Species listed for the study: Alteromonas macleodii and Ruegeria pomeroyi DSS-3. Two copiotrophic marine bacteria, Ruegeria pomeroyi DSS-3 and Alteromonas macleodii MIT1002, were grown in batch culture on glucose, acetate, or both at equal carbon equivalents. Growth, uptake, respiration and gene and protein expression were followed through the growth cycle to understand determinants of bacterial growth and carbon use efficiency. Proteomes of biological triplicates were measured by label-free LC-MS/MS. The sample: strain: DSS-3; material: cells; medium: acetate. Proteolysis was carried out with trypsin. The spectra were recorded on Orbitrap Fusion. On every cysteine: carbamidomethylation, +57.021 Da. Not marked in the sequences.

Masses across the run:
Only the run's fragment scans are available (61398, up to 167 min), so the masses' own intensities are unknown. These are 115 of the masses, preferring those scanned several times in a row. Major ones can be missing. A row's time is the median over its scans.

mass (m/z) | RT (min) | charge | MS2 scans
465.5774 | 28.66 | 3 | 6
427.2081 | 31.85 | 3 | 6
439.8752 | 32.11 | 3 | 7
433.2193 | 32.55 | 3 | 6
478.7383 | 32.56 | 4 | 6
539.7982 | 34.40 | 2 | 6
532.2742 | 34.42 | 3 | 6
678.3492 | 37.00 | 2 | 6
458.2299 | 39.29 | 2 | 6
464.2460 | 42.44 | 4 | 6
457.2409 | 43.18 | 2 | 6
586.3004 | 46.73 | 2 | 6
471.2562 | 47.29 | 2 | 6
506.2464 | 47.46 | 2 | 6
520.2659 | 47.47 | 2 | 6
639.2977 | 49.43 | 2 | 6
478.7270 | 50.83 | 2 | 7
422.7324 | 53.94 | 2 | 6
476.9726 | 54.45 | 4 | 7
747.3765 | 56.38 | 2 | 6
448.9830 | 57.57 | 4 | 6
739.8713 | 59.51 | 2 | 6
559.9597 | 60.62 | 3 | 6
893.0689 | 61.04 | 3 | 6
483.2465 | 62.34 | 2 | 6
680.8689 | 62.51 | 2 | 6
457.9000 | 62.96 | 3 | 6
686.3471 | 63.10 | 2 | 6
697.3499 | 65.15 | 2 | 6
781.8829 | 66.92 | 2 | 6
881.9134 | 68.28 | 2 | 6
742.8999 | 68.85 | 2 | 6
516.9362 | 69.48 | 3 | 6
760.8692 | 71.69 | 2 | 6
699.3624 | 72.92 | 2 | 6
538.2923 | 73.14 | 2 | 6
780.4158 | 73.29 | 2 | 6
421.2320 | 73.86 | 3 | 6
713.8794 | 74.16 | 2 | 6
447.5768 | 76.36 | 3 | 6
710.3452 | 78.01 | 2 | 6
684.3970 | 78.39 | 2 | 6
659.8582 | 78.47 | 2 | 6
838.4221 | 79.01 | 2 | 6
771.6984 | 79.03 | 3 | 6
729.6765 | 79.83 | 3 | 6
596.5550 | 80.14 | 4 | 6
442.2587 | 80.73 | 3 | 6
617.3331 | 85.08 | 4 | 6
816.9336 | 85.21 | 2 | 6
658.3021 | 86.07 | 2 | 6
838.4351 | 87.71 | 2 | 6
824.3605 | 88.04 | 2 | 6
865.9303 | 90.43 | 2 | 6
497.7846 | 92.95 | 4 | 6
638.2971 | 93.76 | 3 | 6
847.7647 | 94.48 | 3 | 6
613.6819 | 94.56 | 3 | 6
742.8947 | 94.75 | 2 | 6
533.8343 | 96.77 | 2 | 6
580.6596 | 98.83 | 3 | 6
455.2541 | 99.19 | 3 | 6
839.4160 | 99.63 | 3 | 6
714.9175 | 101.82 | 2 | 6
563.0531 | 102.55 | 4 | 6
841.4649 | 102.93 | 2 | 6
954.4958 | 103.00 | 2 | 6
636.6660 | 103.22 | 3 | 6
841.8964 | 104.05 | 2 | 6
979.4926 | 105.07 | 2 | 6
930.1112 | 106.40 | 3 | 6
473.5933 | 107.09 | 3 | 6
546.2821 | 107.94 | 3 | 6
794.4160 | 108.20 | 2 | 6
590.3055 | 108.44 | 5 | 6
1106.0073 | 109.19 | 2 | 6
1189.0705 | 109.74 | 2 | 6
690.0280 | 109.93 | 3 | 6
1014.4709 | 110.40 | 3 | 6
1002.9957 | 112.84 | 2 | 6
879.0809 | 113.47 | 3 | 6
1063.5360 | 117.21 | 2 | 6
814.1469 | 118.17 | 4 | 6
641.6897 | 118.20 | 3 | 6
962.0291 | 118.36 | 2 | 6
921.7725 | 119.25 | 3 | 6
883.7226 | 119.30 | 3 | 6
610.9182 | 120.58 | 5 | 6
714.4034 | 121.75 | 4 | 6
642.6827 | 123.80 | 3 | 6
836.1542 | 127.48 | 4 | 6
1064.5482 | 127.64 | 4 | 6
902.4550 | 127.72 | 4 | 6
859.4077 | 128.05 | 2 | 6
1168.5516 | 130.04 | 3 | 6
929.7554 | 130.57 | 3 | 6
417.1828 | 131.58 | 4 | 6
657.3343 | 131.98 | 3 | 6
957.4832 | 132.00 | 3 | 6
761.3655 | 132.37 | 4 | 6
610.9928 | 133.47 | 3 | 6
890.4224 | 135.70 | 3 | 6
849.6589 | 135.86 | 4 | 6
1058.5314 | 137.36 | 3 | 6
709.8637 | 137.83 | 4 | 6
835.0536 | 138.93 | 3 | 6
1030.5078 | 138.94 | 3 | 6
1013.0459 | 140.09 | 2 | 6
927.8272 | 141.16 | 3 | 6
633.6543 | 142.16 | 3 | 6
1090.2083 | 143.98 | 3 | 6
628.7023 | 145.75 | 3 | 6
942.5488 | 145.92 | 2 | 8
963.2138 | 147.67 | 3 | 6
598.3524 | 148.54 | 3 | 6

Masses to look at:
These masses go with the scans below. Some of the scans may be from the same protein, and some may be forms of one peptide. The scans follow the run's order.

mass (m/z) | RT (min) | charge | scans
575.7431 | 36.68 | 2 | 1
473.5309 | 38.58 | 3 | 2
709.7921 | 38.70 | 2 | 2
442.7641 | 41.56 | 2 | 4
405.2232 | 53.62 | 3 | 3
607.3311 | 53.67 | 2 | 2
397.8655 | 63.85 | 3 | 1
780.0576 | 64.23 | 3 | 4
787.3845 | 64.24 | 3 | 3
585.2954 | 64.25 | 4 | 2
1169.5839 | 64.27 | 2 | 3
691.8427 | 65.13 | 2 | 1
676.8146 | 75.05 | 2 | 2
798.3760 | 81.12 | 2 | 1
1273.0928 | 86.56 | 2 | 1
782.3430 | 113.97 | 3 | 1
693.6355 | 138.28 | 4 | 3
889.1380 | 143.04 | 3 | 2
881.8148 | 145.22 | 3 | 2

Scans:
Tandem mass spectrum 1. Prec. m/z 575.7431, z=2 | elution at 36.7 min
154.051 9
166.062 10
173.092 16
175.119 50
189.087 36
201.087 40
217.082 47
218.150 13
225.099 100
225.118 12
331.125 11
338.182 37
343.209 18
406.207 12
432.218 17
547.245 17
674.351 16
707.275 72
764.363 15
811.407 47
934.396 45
Assignment: SENLCDQER
ID confidence: 99%
Protein: DUF924 domain-containing protein (SPO2224, Q5LRA5)
Ion assignments: y1 175.119, a2 189.087, b2 217.082, b3 331.125, y3 432.218, y4 547.245, y5 707.275, y7 934.396

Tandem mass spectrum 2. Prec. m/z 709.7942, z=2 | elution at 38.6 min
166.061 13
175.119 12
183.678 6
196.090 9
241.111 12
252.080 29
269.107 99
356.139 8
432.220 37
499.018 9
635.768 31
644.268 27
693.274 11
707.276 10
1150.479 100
Compared with scan 1, the neutral mass is about 268.10 Da heavier. Shared peaks include scan 1's y1, y3 and y5.
Assignment: MHSENLCDQER
ID confidence: 99%
Protein: DUF924 domain-containing protein (SPO2224, Q5LRA5)
Ion assignments: y1 175.119, a2 241.111, b2 269.107, b3 356.139, y3 432.220, y10^2 644.268, y5 707.276, y9 1150.479

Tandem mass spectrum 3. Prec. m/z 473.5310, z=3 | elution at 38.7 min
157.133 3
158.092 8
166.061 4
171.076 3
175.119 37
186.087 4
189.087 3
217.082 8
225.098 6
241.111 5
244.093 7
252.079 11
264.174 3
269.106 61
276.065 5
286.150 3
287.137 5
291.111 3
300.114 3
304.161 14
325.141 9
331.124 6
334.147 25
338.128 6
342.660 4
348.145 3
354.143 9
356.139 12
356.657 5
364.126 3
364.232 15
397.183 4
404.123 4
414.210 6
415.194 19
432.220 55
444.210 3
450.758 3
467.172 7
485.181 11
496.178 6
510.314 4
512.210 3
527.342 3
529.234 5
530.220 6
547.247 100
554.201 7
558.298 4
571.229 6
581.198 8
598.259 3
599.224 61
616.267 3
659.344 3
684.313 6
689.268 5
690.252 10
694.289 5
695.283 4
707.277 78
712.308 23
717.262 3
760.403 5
Same neutral mass as scan 2, in a different charge state and at about the same time. Shared peaks include scan 2's b2, b3, y1, y3 and y5.
Assignment: MHSENLCDQER
ID confidence: 99%
Protein: DUF924 domain-containing protein (SPO2224, Q5LRA5)
Ion assignments: y1-NH3 158.092, y1 175.119, internal SE-CO 189.087, internal SE 217.082, internal HS 225.098, a2 241.111, internal EN 244.093, b2 269.106, internal CD 276.065, y2-H2O 286.150, y2-NH3 287.137, b5-H2O^2 291.111, b5^2 300.114, y2 304.161, internal SEN 331.124, b3-H2O 338.128, b6-NH3^2 348.145, y5^2 354.143, b3 356.139, b6^2 356.657, internal CDQ 404.123, y3-H2O 414.210, y3-NH3 415.194, y3 432.220, internal SENL 444.210, b4-H2O 467.172, b4 485.181, y4-H2O 529.234, y4-NH3 530.220, y4 547.247, a5 571.229, b5 599.224, a6 684.313, y5-H2O 689.268, y5-NH3 690.252, b6-NH3 695.283, y5 707.277, b6 712.308

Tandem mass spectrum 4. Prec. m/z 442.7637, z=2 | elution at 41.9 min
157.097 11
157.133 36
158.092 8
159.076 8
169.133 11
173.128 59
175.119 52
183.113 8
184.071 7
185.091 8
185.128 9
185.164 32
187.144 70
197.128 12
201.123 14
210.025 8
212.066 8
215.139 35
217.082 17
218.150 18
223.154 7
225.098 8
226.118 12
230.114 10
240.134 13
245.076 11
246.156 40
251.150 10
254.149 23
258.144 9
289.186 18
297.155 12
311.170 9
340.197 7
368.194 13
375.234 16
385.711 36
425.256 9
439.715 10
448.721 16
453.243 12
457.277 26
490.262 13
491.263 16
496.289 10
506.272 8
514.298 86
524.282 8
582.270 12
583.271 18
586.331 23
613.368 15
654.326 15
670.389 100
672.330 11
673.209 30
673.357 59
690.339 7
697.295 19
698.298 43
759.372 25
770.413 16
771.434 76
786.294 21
Assignment: ITGVGPAAAK
ID confidence: 99%
Protein: Large ribosomal subunit protein bL21 (rplU, Q5LRY0)
Ion assignments: a2 187.144, b2-H2O 197.128, y2-NH3 201.123, b2 215.139, y2 218.150, internal GPA 226.118, internal PAA 240.134, b3-H2O 254.149, internal TGV 258.144, y3 289.186, internal GPAA 297.155, internal GVGP 311.170, y5 457.277, y6 514.298, y7 613.368, y8 670.389, y9 771.434

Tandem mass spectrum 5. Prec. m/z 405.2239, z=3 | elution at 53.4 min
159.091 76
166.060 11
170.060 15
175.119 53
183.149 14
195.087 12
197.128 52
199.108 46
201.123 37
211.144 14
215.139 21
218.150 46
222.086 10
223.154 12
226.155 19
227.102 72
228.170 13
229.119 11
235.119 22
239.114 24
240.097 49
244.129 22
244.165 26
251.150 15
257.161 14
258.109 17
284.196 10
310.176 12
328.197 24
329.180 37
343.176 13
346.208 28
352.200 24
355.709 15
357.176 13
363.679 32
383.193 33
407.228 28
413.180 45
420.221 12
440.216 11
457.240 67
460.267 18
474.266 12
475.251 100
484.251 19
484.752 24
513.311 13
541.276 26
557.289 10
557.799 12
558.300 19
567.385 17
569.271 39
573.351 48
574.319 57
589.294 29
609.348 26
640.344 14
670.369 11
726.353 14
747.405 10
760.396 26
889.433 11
Assignment: VKPEWVEQAK
ID confidence: 99%
Protein: Large ribosomal subunit protein bL21 (rplU, Q5LRY0)
Ion assignments: W immonium 159.091, y2-NH3 201.123, b2-NH3 211.144, y2 218.150, b2 228.170, y3-H2O 328.197, y3-NH3 329.180, y3 346.208, internal VEQ 357.176, internal PEW 413.180, y4-H2O 457.240, y4 475.251, internal KPEW 541.276, y5-NH3 557.289, y9^2 557.799, y5 574.319, b5 640.344, y6 760.396, y7 889.433

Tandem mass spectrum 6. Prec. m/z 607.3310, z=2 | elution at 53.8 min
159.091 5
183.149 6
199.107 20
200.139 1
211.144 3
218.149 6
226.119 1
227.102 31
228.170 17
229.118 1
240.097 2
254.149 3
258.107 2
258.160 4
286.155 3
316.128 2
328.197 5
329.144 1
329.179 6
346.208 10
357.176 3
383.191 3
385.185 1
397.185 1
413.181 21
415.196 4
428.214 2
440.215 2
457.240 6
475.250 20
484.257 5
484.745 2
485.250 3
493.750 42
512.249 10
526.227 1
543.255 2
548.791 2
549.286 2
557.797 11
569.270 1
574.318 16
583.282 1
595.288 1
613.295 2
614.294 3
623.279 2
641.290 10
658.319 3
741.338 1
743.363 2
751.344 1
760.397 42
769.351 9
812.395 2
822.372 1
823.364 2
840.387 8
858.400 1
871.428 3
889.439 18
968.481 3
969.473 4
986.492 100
Same neutral mass as scan 5, at another charge and at about the same time. Recurring here: scan 5's b2, y2, y3, y4, y5, y6, y7 and y9^2.
Assignment: VKPEWVEQAK
ID confidence: 99%
Protein: Large ribosomal subunit protein bL21 (rplU, Q5LRY0)
Ion assignments: W immonium 159.091, internal PE-CO 199.107, y2-H2O 200.139, b2-NH3 211.144, y2 218.149, internal PE 227.102, b2 228.170, internal VE 229.118, internal EQ-H2O 240.097, internal EQ 258.107, internal WV-CO 258.160, internal WV 286.155, internal EW 316.128, y3-H2O 328.197, internal EQA 329.144, y3-NH3 329.179, y3 346.208, internal VEQ 357.176, internal EWV-H2O 397.185, internal PEW 413.181, internal EWV 415.196, internal VEQA 428.214, y4-H2O 457.240, y4 475.250, y8-H2O^2 484.745, y8^2 493.750, internal PEWV 512.249, internal WVEQ 543.255, y9-H2O^2 548.791, y9-NH3^2 549.286, y9^2 557.797, y5 574.318, internal PEWVE 641.290, y6 760.397, internal PEWVEQ 769.351, y7-H2O 871.428, y7 889.439, y8-H2O 968.481, y8-NH3 969.473, y8 986.492

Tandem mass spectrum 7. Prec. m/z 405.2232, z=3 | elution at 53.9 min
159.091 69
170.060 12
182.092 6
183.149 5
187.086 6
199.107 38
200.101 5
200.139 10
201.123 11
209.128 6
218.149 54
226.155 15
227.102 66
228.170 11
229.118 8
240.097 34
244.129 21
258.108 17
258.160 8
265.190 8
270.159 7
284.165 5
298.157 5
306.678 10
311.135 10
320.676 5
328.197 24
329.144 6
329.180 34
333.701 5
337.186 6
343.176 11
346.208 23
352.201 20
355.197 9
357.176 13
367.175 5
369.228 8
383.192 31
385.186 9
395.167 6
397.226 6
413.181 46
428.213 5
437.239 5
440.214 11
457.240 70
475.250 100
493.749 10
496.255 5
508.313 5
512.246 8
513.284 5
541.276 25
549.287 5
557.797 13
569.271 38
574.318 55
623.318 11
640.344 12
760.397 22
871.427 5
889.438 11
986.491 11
The same neutral mass as scan 6, in a different charge state and at about the same time. Shared peaks include scan 6's y3, y4, y5, y6, y7, y8, y8^2 and y9^2.
Assignment: VKPEWVEQAK
ID confidence: 99%
Protein: Large ribosomal subunit protein bL21 (rplU, Q5LRY0)
Ion assignments: W immonium 159.091, internal PE-CO 199.107, internal QA 200.101, y2-H2O 200.139, y2-NH3 201.123, y2 218.149, internal KP 226.155, internal PE 227.102, b2 228.170, internal VE 229.118, internal EQ-H2O 240.097, internal EQ 258.108, internal EQA-H2O 311.135, b5^2 320.676, y3-H2O 328.197, internal EQA 329.144, y3-NH3 329.180, internal KPE-H2O 337.186, y3 346.208, internal KPE 355.197, internal VEQ 357.176, internal PEW 413.181, internal VEQA 428.213, b4-NH3 437.239, y4-H2O 457.240, y4 475.250, y8^2 493.749, internal PEWV 512.246, internal KPEW 541.276, y9-NH3^2 549.287, y9^2 557.797, y5 574.318, b5-NH3 623.318, b5 640.344, y6 760.397, y7-H2O 871.427, y7 889.438, y8 986.491

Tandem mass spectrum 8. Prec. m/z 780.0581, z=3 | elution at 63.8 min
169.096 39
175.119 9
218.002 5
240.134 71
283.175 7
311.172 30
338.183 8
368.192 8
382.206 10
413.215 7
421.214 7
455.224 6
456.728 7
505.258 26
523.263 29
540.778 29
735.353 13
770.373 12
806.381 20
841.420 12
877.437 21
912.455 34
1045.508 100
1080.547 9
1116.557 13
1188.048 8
Assignment: AATGQAAAGAAAPAAAAPAAAGSDDLTK
ID confidence: 90%
Protein: Large ribosomal subunit protein bL21 (rplU, Q5LRY0)
Ion assignments: internal AP 169.096, internal AAP 240.134, internal AAAP 311.172, internal PAAAG 368.192, internal PAAAA 382.206, internal PAAAGS 455.224, y11^2 523.263, y7 735.353, b10 770.373, b11 841.420, y9 877.437, b12 912.455, y11 1045.508, b14 1080.547, y12 1116.557

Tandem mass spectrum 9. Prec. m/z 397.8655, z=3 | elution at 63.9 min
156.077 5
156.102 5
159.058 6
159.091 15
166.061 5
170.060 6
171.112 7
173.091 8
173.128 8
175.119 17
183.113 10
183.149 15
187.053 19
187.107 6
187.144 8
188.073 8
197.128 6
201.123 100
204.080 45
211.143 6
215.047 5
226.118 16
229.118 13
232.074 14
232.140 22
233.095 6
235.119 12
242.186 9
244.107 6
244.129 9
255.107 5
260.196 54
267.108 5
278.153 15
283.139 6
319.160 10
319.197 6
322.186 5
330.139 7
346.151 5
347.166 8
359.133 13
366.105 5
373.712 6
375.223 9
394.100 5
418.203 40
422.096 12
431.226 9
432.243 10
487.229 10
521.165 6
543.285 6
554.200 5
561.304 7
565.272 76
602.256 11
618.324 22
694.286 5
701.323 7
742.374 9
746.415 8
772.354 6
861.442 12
Assignment: CAVDKGWDLK
ID confidence: 99%
Protein: DUF924 domain-containing protein (SPO2224, Q5LRA5)
Ion assignments: W immonium 159.091, a2 204.080, b2 232.074, y2-H2O 242.186, y2 260.196, internal GWD 359.133, y6^2 373.712, y3 375.223, y7^2 431.226, internal DKGW 487.229, y4 561.304, y5 618.324, y6 746.415, y7 861.442

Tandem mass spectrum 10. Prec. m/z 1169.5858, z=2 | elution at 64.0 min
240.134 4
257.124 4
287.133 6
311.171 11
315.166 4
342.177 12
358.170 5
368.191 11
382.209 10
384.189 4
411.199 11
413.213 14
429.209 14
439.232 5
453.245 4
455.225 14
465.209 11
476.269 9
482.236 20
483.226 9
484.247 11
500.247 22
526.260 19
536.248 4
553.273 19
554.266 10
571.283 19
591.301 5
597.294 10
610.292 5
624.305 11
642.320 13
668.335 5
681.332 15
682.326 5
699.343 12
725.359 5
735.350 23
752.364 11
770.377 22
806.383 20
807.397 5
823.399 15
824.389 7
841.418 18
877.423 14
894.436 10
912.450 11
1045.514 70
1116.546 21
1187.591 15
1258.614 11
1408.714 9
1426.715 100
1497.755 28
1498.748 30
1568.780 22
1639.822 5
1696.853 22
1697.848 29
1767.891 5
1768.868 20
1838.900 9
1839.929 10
The same neutral mass as scan 8, in a different charge state and at about the same time. The peaks in common include that scan's b10, b11, b12, y7, y9, y11 and y12.
Assignment: AATGQAAAGAAAPAAAAPAAAGSDDLTK
ID confidence: 99%
Protein: Large ribosomal subunit protein bL21 (rplU, Q5LRY0)
Ion assignments: internal AAP 240.134, internal GQA 257.124, internal TGQ 287.133, internal AAAP 311.171, internal QAAA 342.177, internal ATGQ 358.170, internal PAAAG 368.191, internal PAAAA 382.209, b5-H2O 411.199, b5 429.209, internal PAAAGS 455.225, y4 476.269, b6-H2O 482.236, b6-NH3 483.226, b6 500.247, b7-H2O 553.273, b7 571.283, y5 591.301, b8-H2O 624.305, b8 642.320, b9-H2O 681.332, b9 699.343, y7 735.350, b10-H2O 752.364, b10 770.377, y8 806.383, b11-H2O 823.399, b11-NH3 824.389, b11 841.418, y9 877.423, b12-H2O 894.436, b12 912.450, y11 1045.514, y12 1116.546, y13 1187.591, y14 1258.614, y16-H2O 1408.714, y16 1426.715, y17 1497.755, y17 13C 1498.748, y18 1568.780, y19 1639.822, y20 1696.853, y20 13C 1697.848, y21 1767.891, y22 1838.900

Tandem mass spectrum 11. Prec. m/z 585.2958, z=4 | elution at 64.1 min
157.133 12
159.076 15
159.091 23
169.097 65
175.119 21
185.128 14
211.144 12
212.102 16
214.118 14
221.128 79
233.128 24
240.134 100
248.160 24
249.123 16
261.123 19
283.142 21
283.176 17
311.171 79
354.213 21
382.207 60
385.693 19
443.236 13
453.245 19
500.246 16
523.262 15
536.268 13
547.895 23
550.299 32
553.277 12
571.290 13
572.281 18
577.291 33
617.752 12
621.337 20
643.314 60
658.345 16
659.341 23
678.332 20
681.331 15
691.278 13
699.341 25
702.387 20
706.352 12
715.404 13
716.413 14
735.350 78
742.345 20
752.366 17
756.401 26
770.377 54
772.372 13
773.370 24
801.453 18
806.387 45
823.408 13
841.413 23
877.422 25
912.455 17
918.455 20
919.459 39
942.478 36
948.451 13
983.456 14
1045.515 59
Same neutral mass as scan 8, in a different charge state and at about the same time. Shared peaks include scan 8's b10, b11, b12, y7, y9, y11 and y11^2.
Assignment: AATGQAAAGAAAPAAAAPAAAGSDDLTK
ID confidence: 90%
Protein: Large ribosomal subunit protein bL21 (rplU, Q5LRY0)
Ion assignments: internal AAA 214.118, internal AAP 240.134, y2 248.160, b4-H2O 283.142, internal AAAP 311.171, internal PAAAA 382.207, b6 500.246, y11^2 523.262, b7-H2O 553.277, b7 571.290, y6 678.332, b9-H2O 681.331, b9 699.341, y7 735.350, b10-H2O 752.366, b10 770.377, y8 806.387, b11-H2O 823.408, b11 841.413, y9 877.422, b12 912.455, y10 948.451, y11 1045.515
Another precursor seems to contribute: QTWIAENPGR [z=2] - y1 175.119, y4 443.236, y5 572.281, y6 643.314, y7 756.401, y8 942.478

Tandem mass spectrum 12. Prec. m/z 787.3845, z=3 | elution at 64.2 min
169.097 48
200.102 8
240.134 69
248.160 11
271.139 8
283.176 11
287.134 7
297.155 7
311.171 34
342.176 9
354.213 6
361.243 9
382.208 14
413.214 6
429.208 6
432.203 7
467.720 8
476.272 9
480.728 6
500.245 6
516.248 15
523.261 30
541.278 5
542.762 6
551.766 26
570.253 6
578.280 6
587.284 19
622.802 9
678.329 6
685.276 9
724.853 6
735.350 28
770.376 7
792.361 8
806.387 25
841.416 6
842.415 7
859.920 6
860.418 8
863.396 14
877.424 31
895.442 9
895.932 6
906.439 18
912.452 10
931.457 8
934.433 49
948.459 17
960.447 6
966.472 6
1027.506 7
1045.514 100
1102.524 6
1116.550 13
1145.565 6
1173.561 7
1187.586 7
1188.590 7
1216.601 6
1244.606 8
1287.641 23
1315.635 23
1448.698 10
Assignment: no reliable match

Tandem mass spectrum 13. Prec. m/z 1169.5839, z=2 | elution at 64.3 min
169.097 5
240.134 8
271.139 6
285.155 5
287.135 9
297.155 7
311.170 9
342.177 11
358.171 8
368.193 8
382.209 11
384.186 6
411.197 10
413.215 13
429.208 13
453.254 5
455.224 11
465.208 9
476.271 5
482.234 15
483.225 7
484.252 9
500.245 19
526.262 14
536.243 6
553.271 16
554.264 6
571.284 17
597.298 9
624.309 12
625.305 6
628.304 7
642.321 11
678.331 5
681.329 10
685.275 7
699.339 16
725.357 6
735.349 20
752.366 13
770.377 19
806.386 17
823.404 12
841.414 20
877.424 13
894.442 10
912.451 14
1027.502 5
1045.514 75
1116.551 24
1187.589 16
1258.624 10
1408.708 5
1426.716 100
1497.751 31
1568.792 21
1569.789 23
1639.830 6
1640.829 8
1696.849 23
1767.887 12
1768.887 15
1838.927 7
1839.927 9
Same neutral mass as scan 8, in a different charge state and at about the same time. Shared peaks include that scan's b10, b11, b12, y7, y9, y11 and y12.
Assignment: AATGQAAAGAAAPAAAAPAAAGSDDLTK
ID confidence: 99%
Protein: Large ribosomal subunit protein bL21 (rplU, Q5LRY0)
Ion assignments: internal AP 169.097, internal AAP 240.134, internal QAA 271.139, internal AAAA 285.155, internal TGQ 287.135, internal AAAP 311.170, internal QAAA 342.177, internal ATGQ 358.171, internal PAAAG 368.193, internal PAAAA 382.209, b5-H2O 411.197, b5 429.208, internal PAAAGS 455.224, y4 476.271, b6-H2O 482.234, b6 500.245, b7-H2O 553.271, b7 571.284, b8-H2O 624.309, b8 642.321, y6 678.331, b9-H2O 681.329, b9 699.339, y7 735.349, b10-H2O 752.366, b10 770.377, y8 806.386, b11-H2O 823.404, b11 841.414, y9 877.424, b12-H2O 894.442, b12 912.451, y11-H2O 1027.502, y11 1045.514, y12 1116.551, y13 1187.589, y14 1258.624, y16-H2O 1408.708, y16 1426.716, y17 1497.751, y18 1568.792, y18 13C 1569.789, y19 1639.830, y19 13C 1640.829, y20 1696.849, y21 1767.887, y21 13C 1768.887, y22 1838.927, y22 13C 1839.927

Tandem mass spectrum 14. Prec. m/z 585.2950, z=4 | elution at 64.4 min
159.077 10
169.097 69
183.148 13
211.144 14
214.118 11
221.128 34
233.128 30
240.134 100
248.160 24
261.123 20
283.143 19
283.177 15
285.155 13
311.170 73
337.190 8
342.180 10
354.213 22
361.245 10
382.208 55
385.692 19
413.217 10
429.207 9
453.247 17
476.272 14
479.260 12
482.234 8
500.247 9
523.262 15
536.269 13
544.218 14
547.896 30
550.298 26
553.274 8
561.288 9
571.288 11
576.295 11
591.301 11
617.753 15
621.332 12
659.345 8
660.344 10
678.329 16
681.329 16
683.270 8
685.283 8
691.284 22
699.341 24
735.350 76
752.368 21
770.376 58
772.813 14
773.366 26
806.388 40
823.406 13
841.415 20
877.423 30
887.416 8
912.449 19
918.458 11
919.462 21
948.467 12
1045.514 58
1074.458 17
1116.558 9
Same neutral mass as scan 8, in a different charge state. Shared peaks include scan 8's b10, b11, b12, y7, y9, y11, y11^2 and y12.
Assignment: AATGQAAAGAAAPAAAAPAAAGSDDLTK
ID confidence: 99%
Protein: Large ribosomal subunit protein bL21 (rplU, Q5LRY0)
Ion assignments: internal AAA 214.118, internal AAP 240.134, y2 248.160, b4-H2O 283.143, internal AAAA 285.155, internal AAAP 311.170, internal QAAA 342.180, y3 361.245, internal PAAAA 382.208, b5 429.207, y4 476.272, internal PAAAAP 479.260, b6-H2O 482.234, b6 500.247, y11^2 523.262, b7-H2O 553.274, b7 571.288, y5 591.301, y6 678.329, b9-H2O 681.329, b9 699.341, y7 735.350, b10-H2O 752.368, b10 770.376, y8 806.388, b11-H2O 823.406, b11 841.415, y9 877.423, b12 912.449, y10 948.467, y11 1045.514, y12 1116.558

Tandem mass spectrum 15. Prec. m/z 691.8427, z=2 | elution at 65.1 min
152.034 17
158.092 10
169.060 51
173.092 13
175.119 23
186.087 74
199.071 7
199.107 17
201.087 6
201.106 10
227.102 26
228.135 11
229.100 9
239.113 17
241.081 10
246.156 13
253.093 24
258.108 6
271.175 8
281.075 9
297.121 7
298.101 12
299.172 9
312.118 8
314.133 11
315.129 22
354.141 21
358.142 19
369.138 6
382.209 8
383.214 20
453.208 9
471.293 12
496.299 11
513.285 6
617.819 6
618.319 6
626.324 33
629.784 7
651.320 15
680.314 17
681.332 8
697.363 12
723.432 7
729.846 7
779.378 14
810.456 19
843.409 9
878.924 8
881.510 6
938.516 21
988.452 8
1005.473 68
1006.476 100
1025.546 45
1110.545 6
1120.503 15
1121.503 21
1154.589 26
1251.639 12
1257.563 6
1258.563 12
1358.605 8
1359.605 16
Assignment: MPESGASNLLHAR
ID confidence: 99%
Protein: DUF924 domain-containing protein (SPO2224, Q5LRA5)
Ion assignments: y1-NH3 158.092, y1 175.119, a2 201.106, b2 229.100, y2 246.156, internal PES 314.133, b3 358.142, y3 383.214, y4 496.299, y12^2 626.324, y6 723.432, y7 810.456, y9 938.516, y10 1025.546, b11-NH3 1120.503, y11 1154.589, y12 1251.639
Another precursor seems to contribute: GQEAGGIVTHDPEQGFNSAR [z=3] - b2 186.087, b3 315.129, y6 651.320, y7 779.378, y9 1005.473, y11 1257.563, y12 1358.605

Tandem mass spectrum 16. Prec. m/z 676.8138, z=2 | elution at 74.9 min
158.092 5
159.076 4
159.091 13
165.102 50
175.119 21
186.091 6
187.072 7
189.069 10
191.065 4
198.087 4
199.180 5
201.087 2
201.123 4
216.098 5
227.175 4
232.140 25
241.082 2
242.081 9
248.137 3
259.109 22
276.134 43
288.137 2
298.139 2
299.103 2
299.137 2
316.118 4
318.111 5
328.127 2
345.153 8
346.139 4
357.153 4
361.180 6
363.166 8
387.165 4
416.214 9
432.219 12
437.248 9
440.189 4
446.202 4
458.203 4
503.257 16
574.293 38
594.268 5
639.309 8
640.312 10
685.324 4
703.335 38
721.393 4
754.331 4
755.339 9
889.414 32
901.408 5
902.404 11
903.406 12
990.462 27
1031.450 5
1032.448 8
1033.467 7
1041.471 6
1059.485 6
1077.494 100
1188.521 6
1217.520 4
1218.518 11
Assignment: FQSTWEAAAEGR
ID confidence: 99%
Protein: DUF924 domain-containing protein (SPO2224, Q5LRA5)
Ion assignments: y1-NH3 158.092, internal EG-CO 159.076, W immonium 159.091, y1 175.119, internal EG 187.072, internal QS-H2O 198.087, internal EA 201.087, internal QS 216.098, y2 232.140, a2 248.137, b2-NH3 259.109, b2 276.134, b3-H2O 345.153, b3-NH3 346.139, y3 361.180, b3 363.166, internal WEA 387.165, y4 432.219, b4-H2O 446.202, internal WEAA 458.203, y5 503.257, y6 574.293, y7-H2O 685.324, y7 703.335, y8 889.414, b8-H2O 903.406, y9 990.462, y10-H2O 1059.485, y10 1077.494, y11-NH3 1188.521

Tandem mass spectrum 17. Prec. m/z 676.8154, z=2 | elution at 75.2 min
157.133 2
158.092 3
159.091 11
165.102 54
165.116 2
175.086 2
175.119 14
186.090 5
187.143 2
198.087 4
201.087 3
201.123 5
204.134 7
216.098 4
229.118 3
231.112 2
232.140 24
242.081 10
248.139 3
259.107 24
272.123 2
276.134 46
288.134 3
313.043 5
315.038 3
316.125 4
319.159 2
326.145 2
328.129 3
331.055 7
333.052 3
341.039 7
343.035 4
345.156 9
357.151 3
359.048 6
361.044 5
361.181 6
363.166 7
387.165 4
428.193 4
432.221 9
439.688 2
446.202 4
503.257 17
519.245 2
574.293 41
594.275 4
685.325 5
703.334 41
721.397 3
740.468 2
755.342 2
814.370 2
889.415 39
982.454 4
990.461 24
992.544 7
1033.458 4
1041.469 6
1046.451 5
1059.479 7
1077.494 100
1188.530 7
Same precursor as scan 16 and at about the same time. Shared peaks include scan 16's y3, y4, y5, y6, y7, y8, y9 and y10.
Assignment: FQSTWEAAAEGR
ID confidence: 99%
Protein: DUF924 domain-containing protein (SPO2224, Q5LRA5)
Ion assignments: y1-NH3 158.092, W immonium 159.091, y1 175.119, internal QS-H2O 198.087, internal EA 201.087, internal QS 216.098, y2 232.140, a2 248.139, b2-NH3 259.107, internal EAA 272.123, b2 276.134, internal TW 288.134, b3-H2O 345.156, y3 361.181, b3 363.166, internal WEA 387.165, y4 432.221, b4-H2O 446.202, y5 503.257, y6 574.293, y11-H2O^2 594.275, y7-H2O 685.325, y7 703.334, y8 889.415, y9 990.461, y10-H2O 1059.479, y10 1077.494, y11-NH3 1188.530

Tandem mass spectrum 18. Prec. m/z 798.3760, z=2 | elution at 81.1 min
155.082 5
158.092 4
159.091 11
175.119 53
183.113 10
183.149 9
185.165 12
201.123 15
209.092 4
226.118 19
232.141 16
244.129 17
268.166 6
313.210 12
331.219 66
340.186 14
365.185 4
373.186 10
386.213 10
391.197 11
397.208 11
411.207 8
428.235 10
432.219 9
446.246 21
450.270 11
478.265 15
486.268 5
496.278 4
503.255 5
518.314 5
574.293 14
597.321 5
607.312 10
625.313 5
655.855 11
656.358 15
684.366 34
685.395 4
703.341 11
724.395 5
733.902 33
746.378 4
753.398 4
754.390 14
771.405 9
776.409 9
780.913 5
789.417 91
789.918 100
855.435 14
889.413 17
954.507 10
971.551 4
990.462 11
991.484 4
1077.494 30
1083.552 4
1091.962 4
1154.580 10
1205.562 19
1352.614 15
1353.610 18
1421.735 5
Compared with scan 17, the neutral mass is about 243.12 Da heavier. Shared peaks include that scan's y2, y4, y5, y6, y7, y8, y9 and y10.
Assignment: DKFQSTWEAAAEGR
ID confidence: 99%
Protein: DUF924 domain-containing protein (SPO2224, Q5LRA5)
Ion assignments: y1-NH3 158.092, W immonium 159.091, y1 175.119, b2-H2O 226.118, y2 232.141, b2 244.129, b3-H2O 373.186, b3 391.197, y4 432.219, y5 503.255, y6 574.293, y7 703.341, y8 889.413, y9 990.462, y10 1077.494, y11 1205.562, y12 1352.614, y12 13C 1353.610

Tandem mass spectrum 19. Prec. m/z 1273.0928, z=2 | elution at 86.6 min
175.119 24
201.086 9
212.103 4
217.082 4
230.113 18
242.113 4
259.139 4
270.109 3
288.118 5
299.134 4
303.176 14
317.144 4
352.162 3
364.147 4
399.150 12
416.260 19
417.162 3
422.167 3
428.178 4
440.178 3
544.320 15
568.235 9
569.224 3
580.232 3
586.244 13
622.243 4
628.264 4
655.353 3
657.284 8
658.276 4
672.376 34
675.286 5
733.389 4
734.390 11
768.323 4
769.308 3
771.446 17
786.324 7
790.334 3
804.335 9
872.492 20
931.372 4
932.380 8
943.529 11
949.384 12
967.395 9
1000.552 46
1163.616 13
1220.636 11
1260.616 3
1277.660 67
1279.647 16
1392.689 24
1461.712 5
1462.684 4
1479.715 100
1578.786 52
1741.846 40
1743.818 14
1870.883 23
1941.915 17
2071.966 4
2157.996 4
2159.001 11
Assignment: ASTQSEAEYVSDGGYGATVQQLQR
ID confidence: 99%
Protein: DUF924 domain-containing protein (SPO2224, Q5LRA5)
Ion assignments: y1 175.119, internal EA 201.086, internal TQ-H2O 212.103, internal SE 217.082, internal TQ 230.113, b3-H2O 242.113, internal SEA-H2O 270.109, internal SEA 288.118, internal STQ-H2O 299.134, y2 303.176, internal STQ 317.144, internal AEY 364.147, y3 416.260, internal SEAE 417.162, y4 544.320, b6-H2O 586.244, y5-NH3 655.353, b7-H2O 657.284, y5 672.376, b7 675.286, y6 771.446, b8-H2O 786.324, b8 804.335, y7 872.492, y8 943.529, b9-H2O 949.384, b9 967.395, y9 1000.552, y10 1163.616, y11 1220.636, y12 1277.660, y13 1392.689, y14-H2O 1461.712, y14-NH3 1462.684, y14 1479.715, y15 1578.786, y16 1741.846, y17 1870.883, y18 1941.915, y20 2157.996

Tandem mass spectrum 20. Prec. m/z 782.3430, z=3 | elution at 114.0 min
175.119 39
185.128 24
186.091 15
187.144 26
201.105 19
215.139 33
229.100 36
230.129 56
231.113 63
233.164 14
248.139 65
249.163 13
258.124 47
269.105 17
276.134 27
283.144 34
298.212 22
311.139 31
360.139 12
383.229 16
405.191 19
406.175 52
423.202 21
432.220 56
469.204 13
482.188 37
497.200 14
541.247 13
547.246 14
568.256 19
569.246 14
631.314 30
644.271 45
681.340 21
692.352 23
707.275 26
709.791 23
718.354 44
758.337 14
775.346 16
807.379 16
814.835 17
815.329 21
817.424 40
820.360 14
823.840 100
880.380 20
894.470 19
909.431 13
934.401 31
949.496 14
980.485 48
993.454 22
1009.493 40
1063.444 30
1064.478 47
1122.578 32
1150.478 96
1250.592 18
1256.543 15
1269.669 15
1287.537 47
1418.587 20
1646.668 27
Against scan 2, this peptide measures about 926.43 Da heavier. The peaks in common include scan 2's y1, y3, y5, y9 and y10^2.
Assignment: QFFYLPMMHSENLCDQER
ID confidence: 99%
Protein: DUF924 domain-containing protein (SPO2224, Q5LRA5)
Ion assignments: y1 175.119, internal PM-CO 201.105, internal PM 229.100, a2 248.139, b2-H2O 258.124, internal MH 269.105, b2 276.134, internal FY-CO 283.144, internal FY 311.139, internal PMM 360.139, b3-H2O 405.191, b3-NH3 406.175, b3 423.202, y3 432.220, internal PMMH 497.200, y4 547.246, b4-H2O 568.256, y10^2 644.271, b5-H2O 681.340, y5 707.275, y11^2 709.791, y13-H2O^2 814.835, y13-NH3^2 815.329, y6 820.360, y13^2 823.840, y14^2 880.380, b7-H2O 909.431, y7 934.401, y8 1063.444, y9 1150.478, y10 1287.537, y11 1418.587, y13 1646.668

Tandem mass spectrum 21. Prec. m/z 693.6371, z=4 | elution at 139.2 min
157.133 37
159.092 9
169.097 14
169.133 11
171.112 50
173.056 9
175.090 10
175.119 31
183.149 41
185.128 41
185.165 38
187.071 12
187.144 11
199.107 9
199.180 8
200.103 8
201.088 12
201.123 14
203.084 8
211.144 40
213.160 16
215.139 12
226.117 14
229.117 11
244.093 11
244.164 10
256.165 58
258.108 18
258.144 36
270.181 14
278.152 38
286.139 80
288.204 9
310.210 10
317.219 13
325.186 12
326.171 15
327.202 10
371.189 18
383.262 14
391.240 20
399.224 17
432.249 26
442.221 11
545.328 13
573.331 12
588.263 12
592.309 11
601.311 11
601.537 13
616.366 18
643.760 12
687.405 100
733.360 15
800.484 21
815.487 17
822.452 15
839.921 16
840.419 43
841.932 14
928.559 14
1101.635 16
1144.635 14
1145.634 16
Assignment: KLVEAGIGSFAALAALSDEQIAAIDAVK
ID confidence: 90%
Protein: Large ribosomal subunit protein bL21 (rplU, Q5LRY0)
Ion assignments: y3 317.219, y4 432.249, y5 545.328, y6 616.366, y7 687.405, y8 800.484, y9 928.559, b12 1144.635, b12 13C 1145.634

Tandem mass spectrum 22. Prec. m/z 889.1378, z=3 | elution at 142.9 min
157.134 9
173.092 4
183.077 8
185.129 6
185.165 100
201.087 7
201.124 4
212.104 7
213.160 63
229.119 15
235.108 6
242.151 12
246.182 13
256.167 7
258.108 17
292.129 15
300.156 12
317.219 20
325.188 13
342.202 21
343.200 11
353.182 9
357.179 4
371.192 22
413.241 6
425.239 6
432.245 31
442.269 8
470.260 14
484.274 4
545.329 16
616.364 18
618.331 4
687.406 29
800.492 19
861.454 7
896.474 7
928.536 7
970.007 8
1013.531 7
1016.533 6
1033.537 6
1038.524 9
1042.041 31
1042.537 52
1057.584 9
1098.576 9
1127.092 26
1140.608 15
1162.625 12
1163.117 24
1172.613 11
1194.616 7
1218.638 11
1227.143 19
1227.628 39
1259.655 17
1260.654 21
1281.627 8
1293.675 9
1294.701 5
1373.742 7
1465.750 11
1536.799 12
Compared with scan 21, this peptide measures about 106.13 Da lighter. Recurring here: that scan's y3, y4, y5, y6, y7 and y8.
Assignment: LVEAGIGSFAALAALSDEQIAAIDAVK with a sodium ion in place of a proton (+21.982 Da) (unlocalised)
ID confidence: 90%
Protein: Large ribosomal subunit protein bL21 (rplU, Q5LRY0)
Ion assignments: internal AL-CO 157.134, internal EA-CO 173.092, internal EA-H2O 183.077, internal AL 185.129, a2 185.165, internal EA 201.087, internal LS 201.124, b2 213.160, internal VE 229.119, internal SF 235.108, internal QI 242.151, y2 246.182, internal AAL 256.167, internal EQ 258.108, internal GSF 292.129, internal VEA 300.156, y3 317.219, b3 342.202, internal AALS 343.200, internal EQI-H2O 353.182, internal VEAG 357.179, internal EQI 371.192, b4 413.241, y4 432.245, a5 442.269, b5 470.260, y5 545.329, y6 616.364, y7 687.406, y8 800.492, y18^2 896.474, y9 928.536, y19^2 970.007, y20^2 1013.531, b11 1016.533, y21-NH3^2 1033.537, y21^2 1042.041, y21^2 13C 1042.537, y10 1057.584, y22^2 1098.576, y23^2 1127.092, y24^2 1162.625, y24^2 13C 1163.117, y11 1194.616, y25-NH3^2 1218.638, y25^2 1227.143, y12 1281.627, y14 1465.750, y15 1536.799

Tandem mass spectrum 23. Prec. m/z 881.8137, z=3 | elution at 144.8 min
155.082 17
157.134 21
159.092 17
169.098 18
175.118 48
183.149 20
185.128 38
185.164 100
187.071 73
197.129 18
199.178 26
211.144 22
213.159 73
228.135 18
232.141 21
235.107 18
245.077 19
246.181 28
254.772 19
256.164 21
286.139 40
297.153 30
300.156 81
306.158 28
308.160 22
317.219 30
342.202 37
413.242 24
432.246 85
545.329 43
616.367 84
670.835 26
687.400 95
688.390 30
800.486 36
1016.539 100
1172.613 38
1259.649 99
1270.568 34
Compared with scan 22, the neutral mass is about 21.97 Da lighter. Shared peaks include that scan's b11, y2, y3, y4, y5, y6, y7 and y8. Moved by the same mass: scan 22's y12 to 1259.649.
Assignment: LVEAGIGSFAALAALSDEQIAAIDAVK
ID confidence: 99%
Protein: Large ribosomal subunit protein bL21 (rplU, Q5LRY0)
Ion assignments: internal AL-CO 157.134, internal AL 185.128, a2 185.164, internal DA 187.071, b2 213.159, internal GIG 228.135, internal SF 235.107, internal DE 245.077, y2 246.181, internal AAL 256.164, internal DAV 286.139, internal VEA 300.156, y3 317.219, b3 342.202, b4 413.242, y4 432.246, y5 545.329, y6 616.367, y7 687.400, y8 800.486, b11 1016.539, y11 1172.613, y12 1259.649

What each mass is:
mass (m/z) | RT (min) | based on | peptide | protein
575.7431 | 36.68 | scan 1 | SENLCDQER | DUF924 domain-containing protein (Q5LRA5)
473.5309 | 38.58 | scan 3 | MHSENLCDQER | DUF924 domain-containing protein (Q5LRA5)
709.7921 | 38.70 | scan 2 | MHSENLCDQER | DUF924 domain-containing protein (Q5LRA5)
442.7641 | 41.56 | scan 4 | ITGVGPAAAK | rplU
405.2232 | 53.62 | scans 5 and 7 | VKPEWVEQAK | rplU
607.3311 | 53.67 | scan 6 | VKPEWVEQAK | rplU
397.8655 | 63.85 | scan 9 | CAVDKGWDLK | DUF924 domain-containing protein (Q5LRA5)
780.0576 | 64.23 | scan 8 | AATGQAAAGAAAPAAAAPAAAGSDDLTK | rplU
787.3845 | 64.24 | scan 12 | unknown | -
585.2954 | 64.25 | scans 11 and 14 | AATGQAAAGAAAPAAAAPAAAGSDDLTK | rplU
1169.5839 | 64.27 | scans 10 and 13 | AATGQAAAGAAAPAAAAPAAAGSDDLTK | rplU
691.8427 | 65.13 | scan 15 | MPESGASNLLHAR | DUF924 domain-containing protein (Q5LRA5)
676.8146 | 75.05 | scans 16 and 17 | FQSTWEAAAEGR | DUF924 domain-containing protein (Q5LRA5)
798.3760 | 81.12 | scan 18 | DKFQSTWEAAAEGR | DUF924 domain-containing protein (Q5LRA5)
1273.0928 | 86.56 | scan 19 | ASTQSEAEYVSDGGYGATVQQLQR | DUF924 domain-containing protein (Q5LRA5)
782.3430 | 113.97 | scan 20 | QFFYLPMMHSENLCDQER | DUF924 domain-containing protein (Q5LRA5)
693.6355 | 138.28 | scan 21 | KLVEAGIGSFAALAALSDEQIAAIDAVK | rplU
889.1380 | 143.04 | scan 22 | LVEAGIGSFAALAALSDEQIAAIDAVK + a sodium ion in place of a proton (+21.982 Da) (site open) | rplU
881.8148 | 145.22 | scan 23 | LVEAGIGSFAALAALSDEQIAAIDAVK | rplU

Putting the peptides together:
- Scans 1, 2, 3, 9, 15, 16, 17, 18, 19 and 20: 8 peptides of DUF924 domain-containing protein (SPO2224, Q5LRA5). These scans cover residues 33-46, 91-100, 107-124, 133-145 and 167-190 of its 193 residues.
- Scans 4, 5, 6, 7, 8, 10, 11, 13, 14, 21, 22 and 23: 5 peptides of Large ribosomal subunit protein bL21 (rplU, Q5LRY0). These scans cover residues 113-188 of its 193 residues.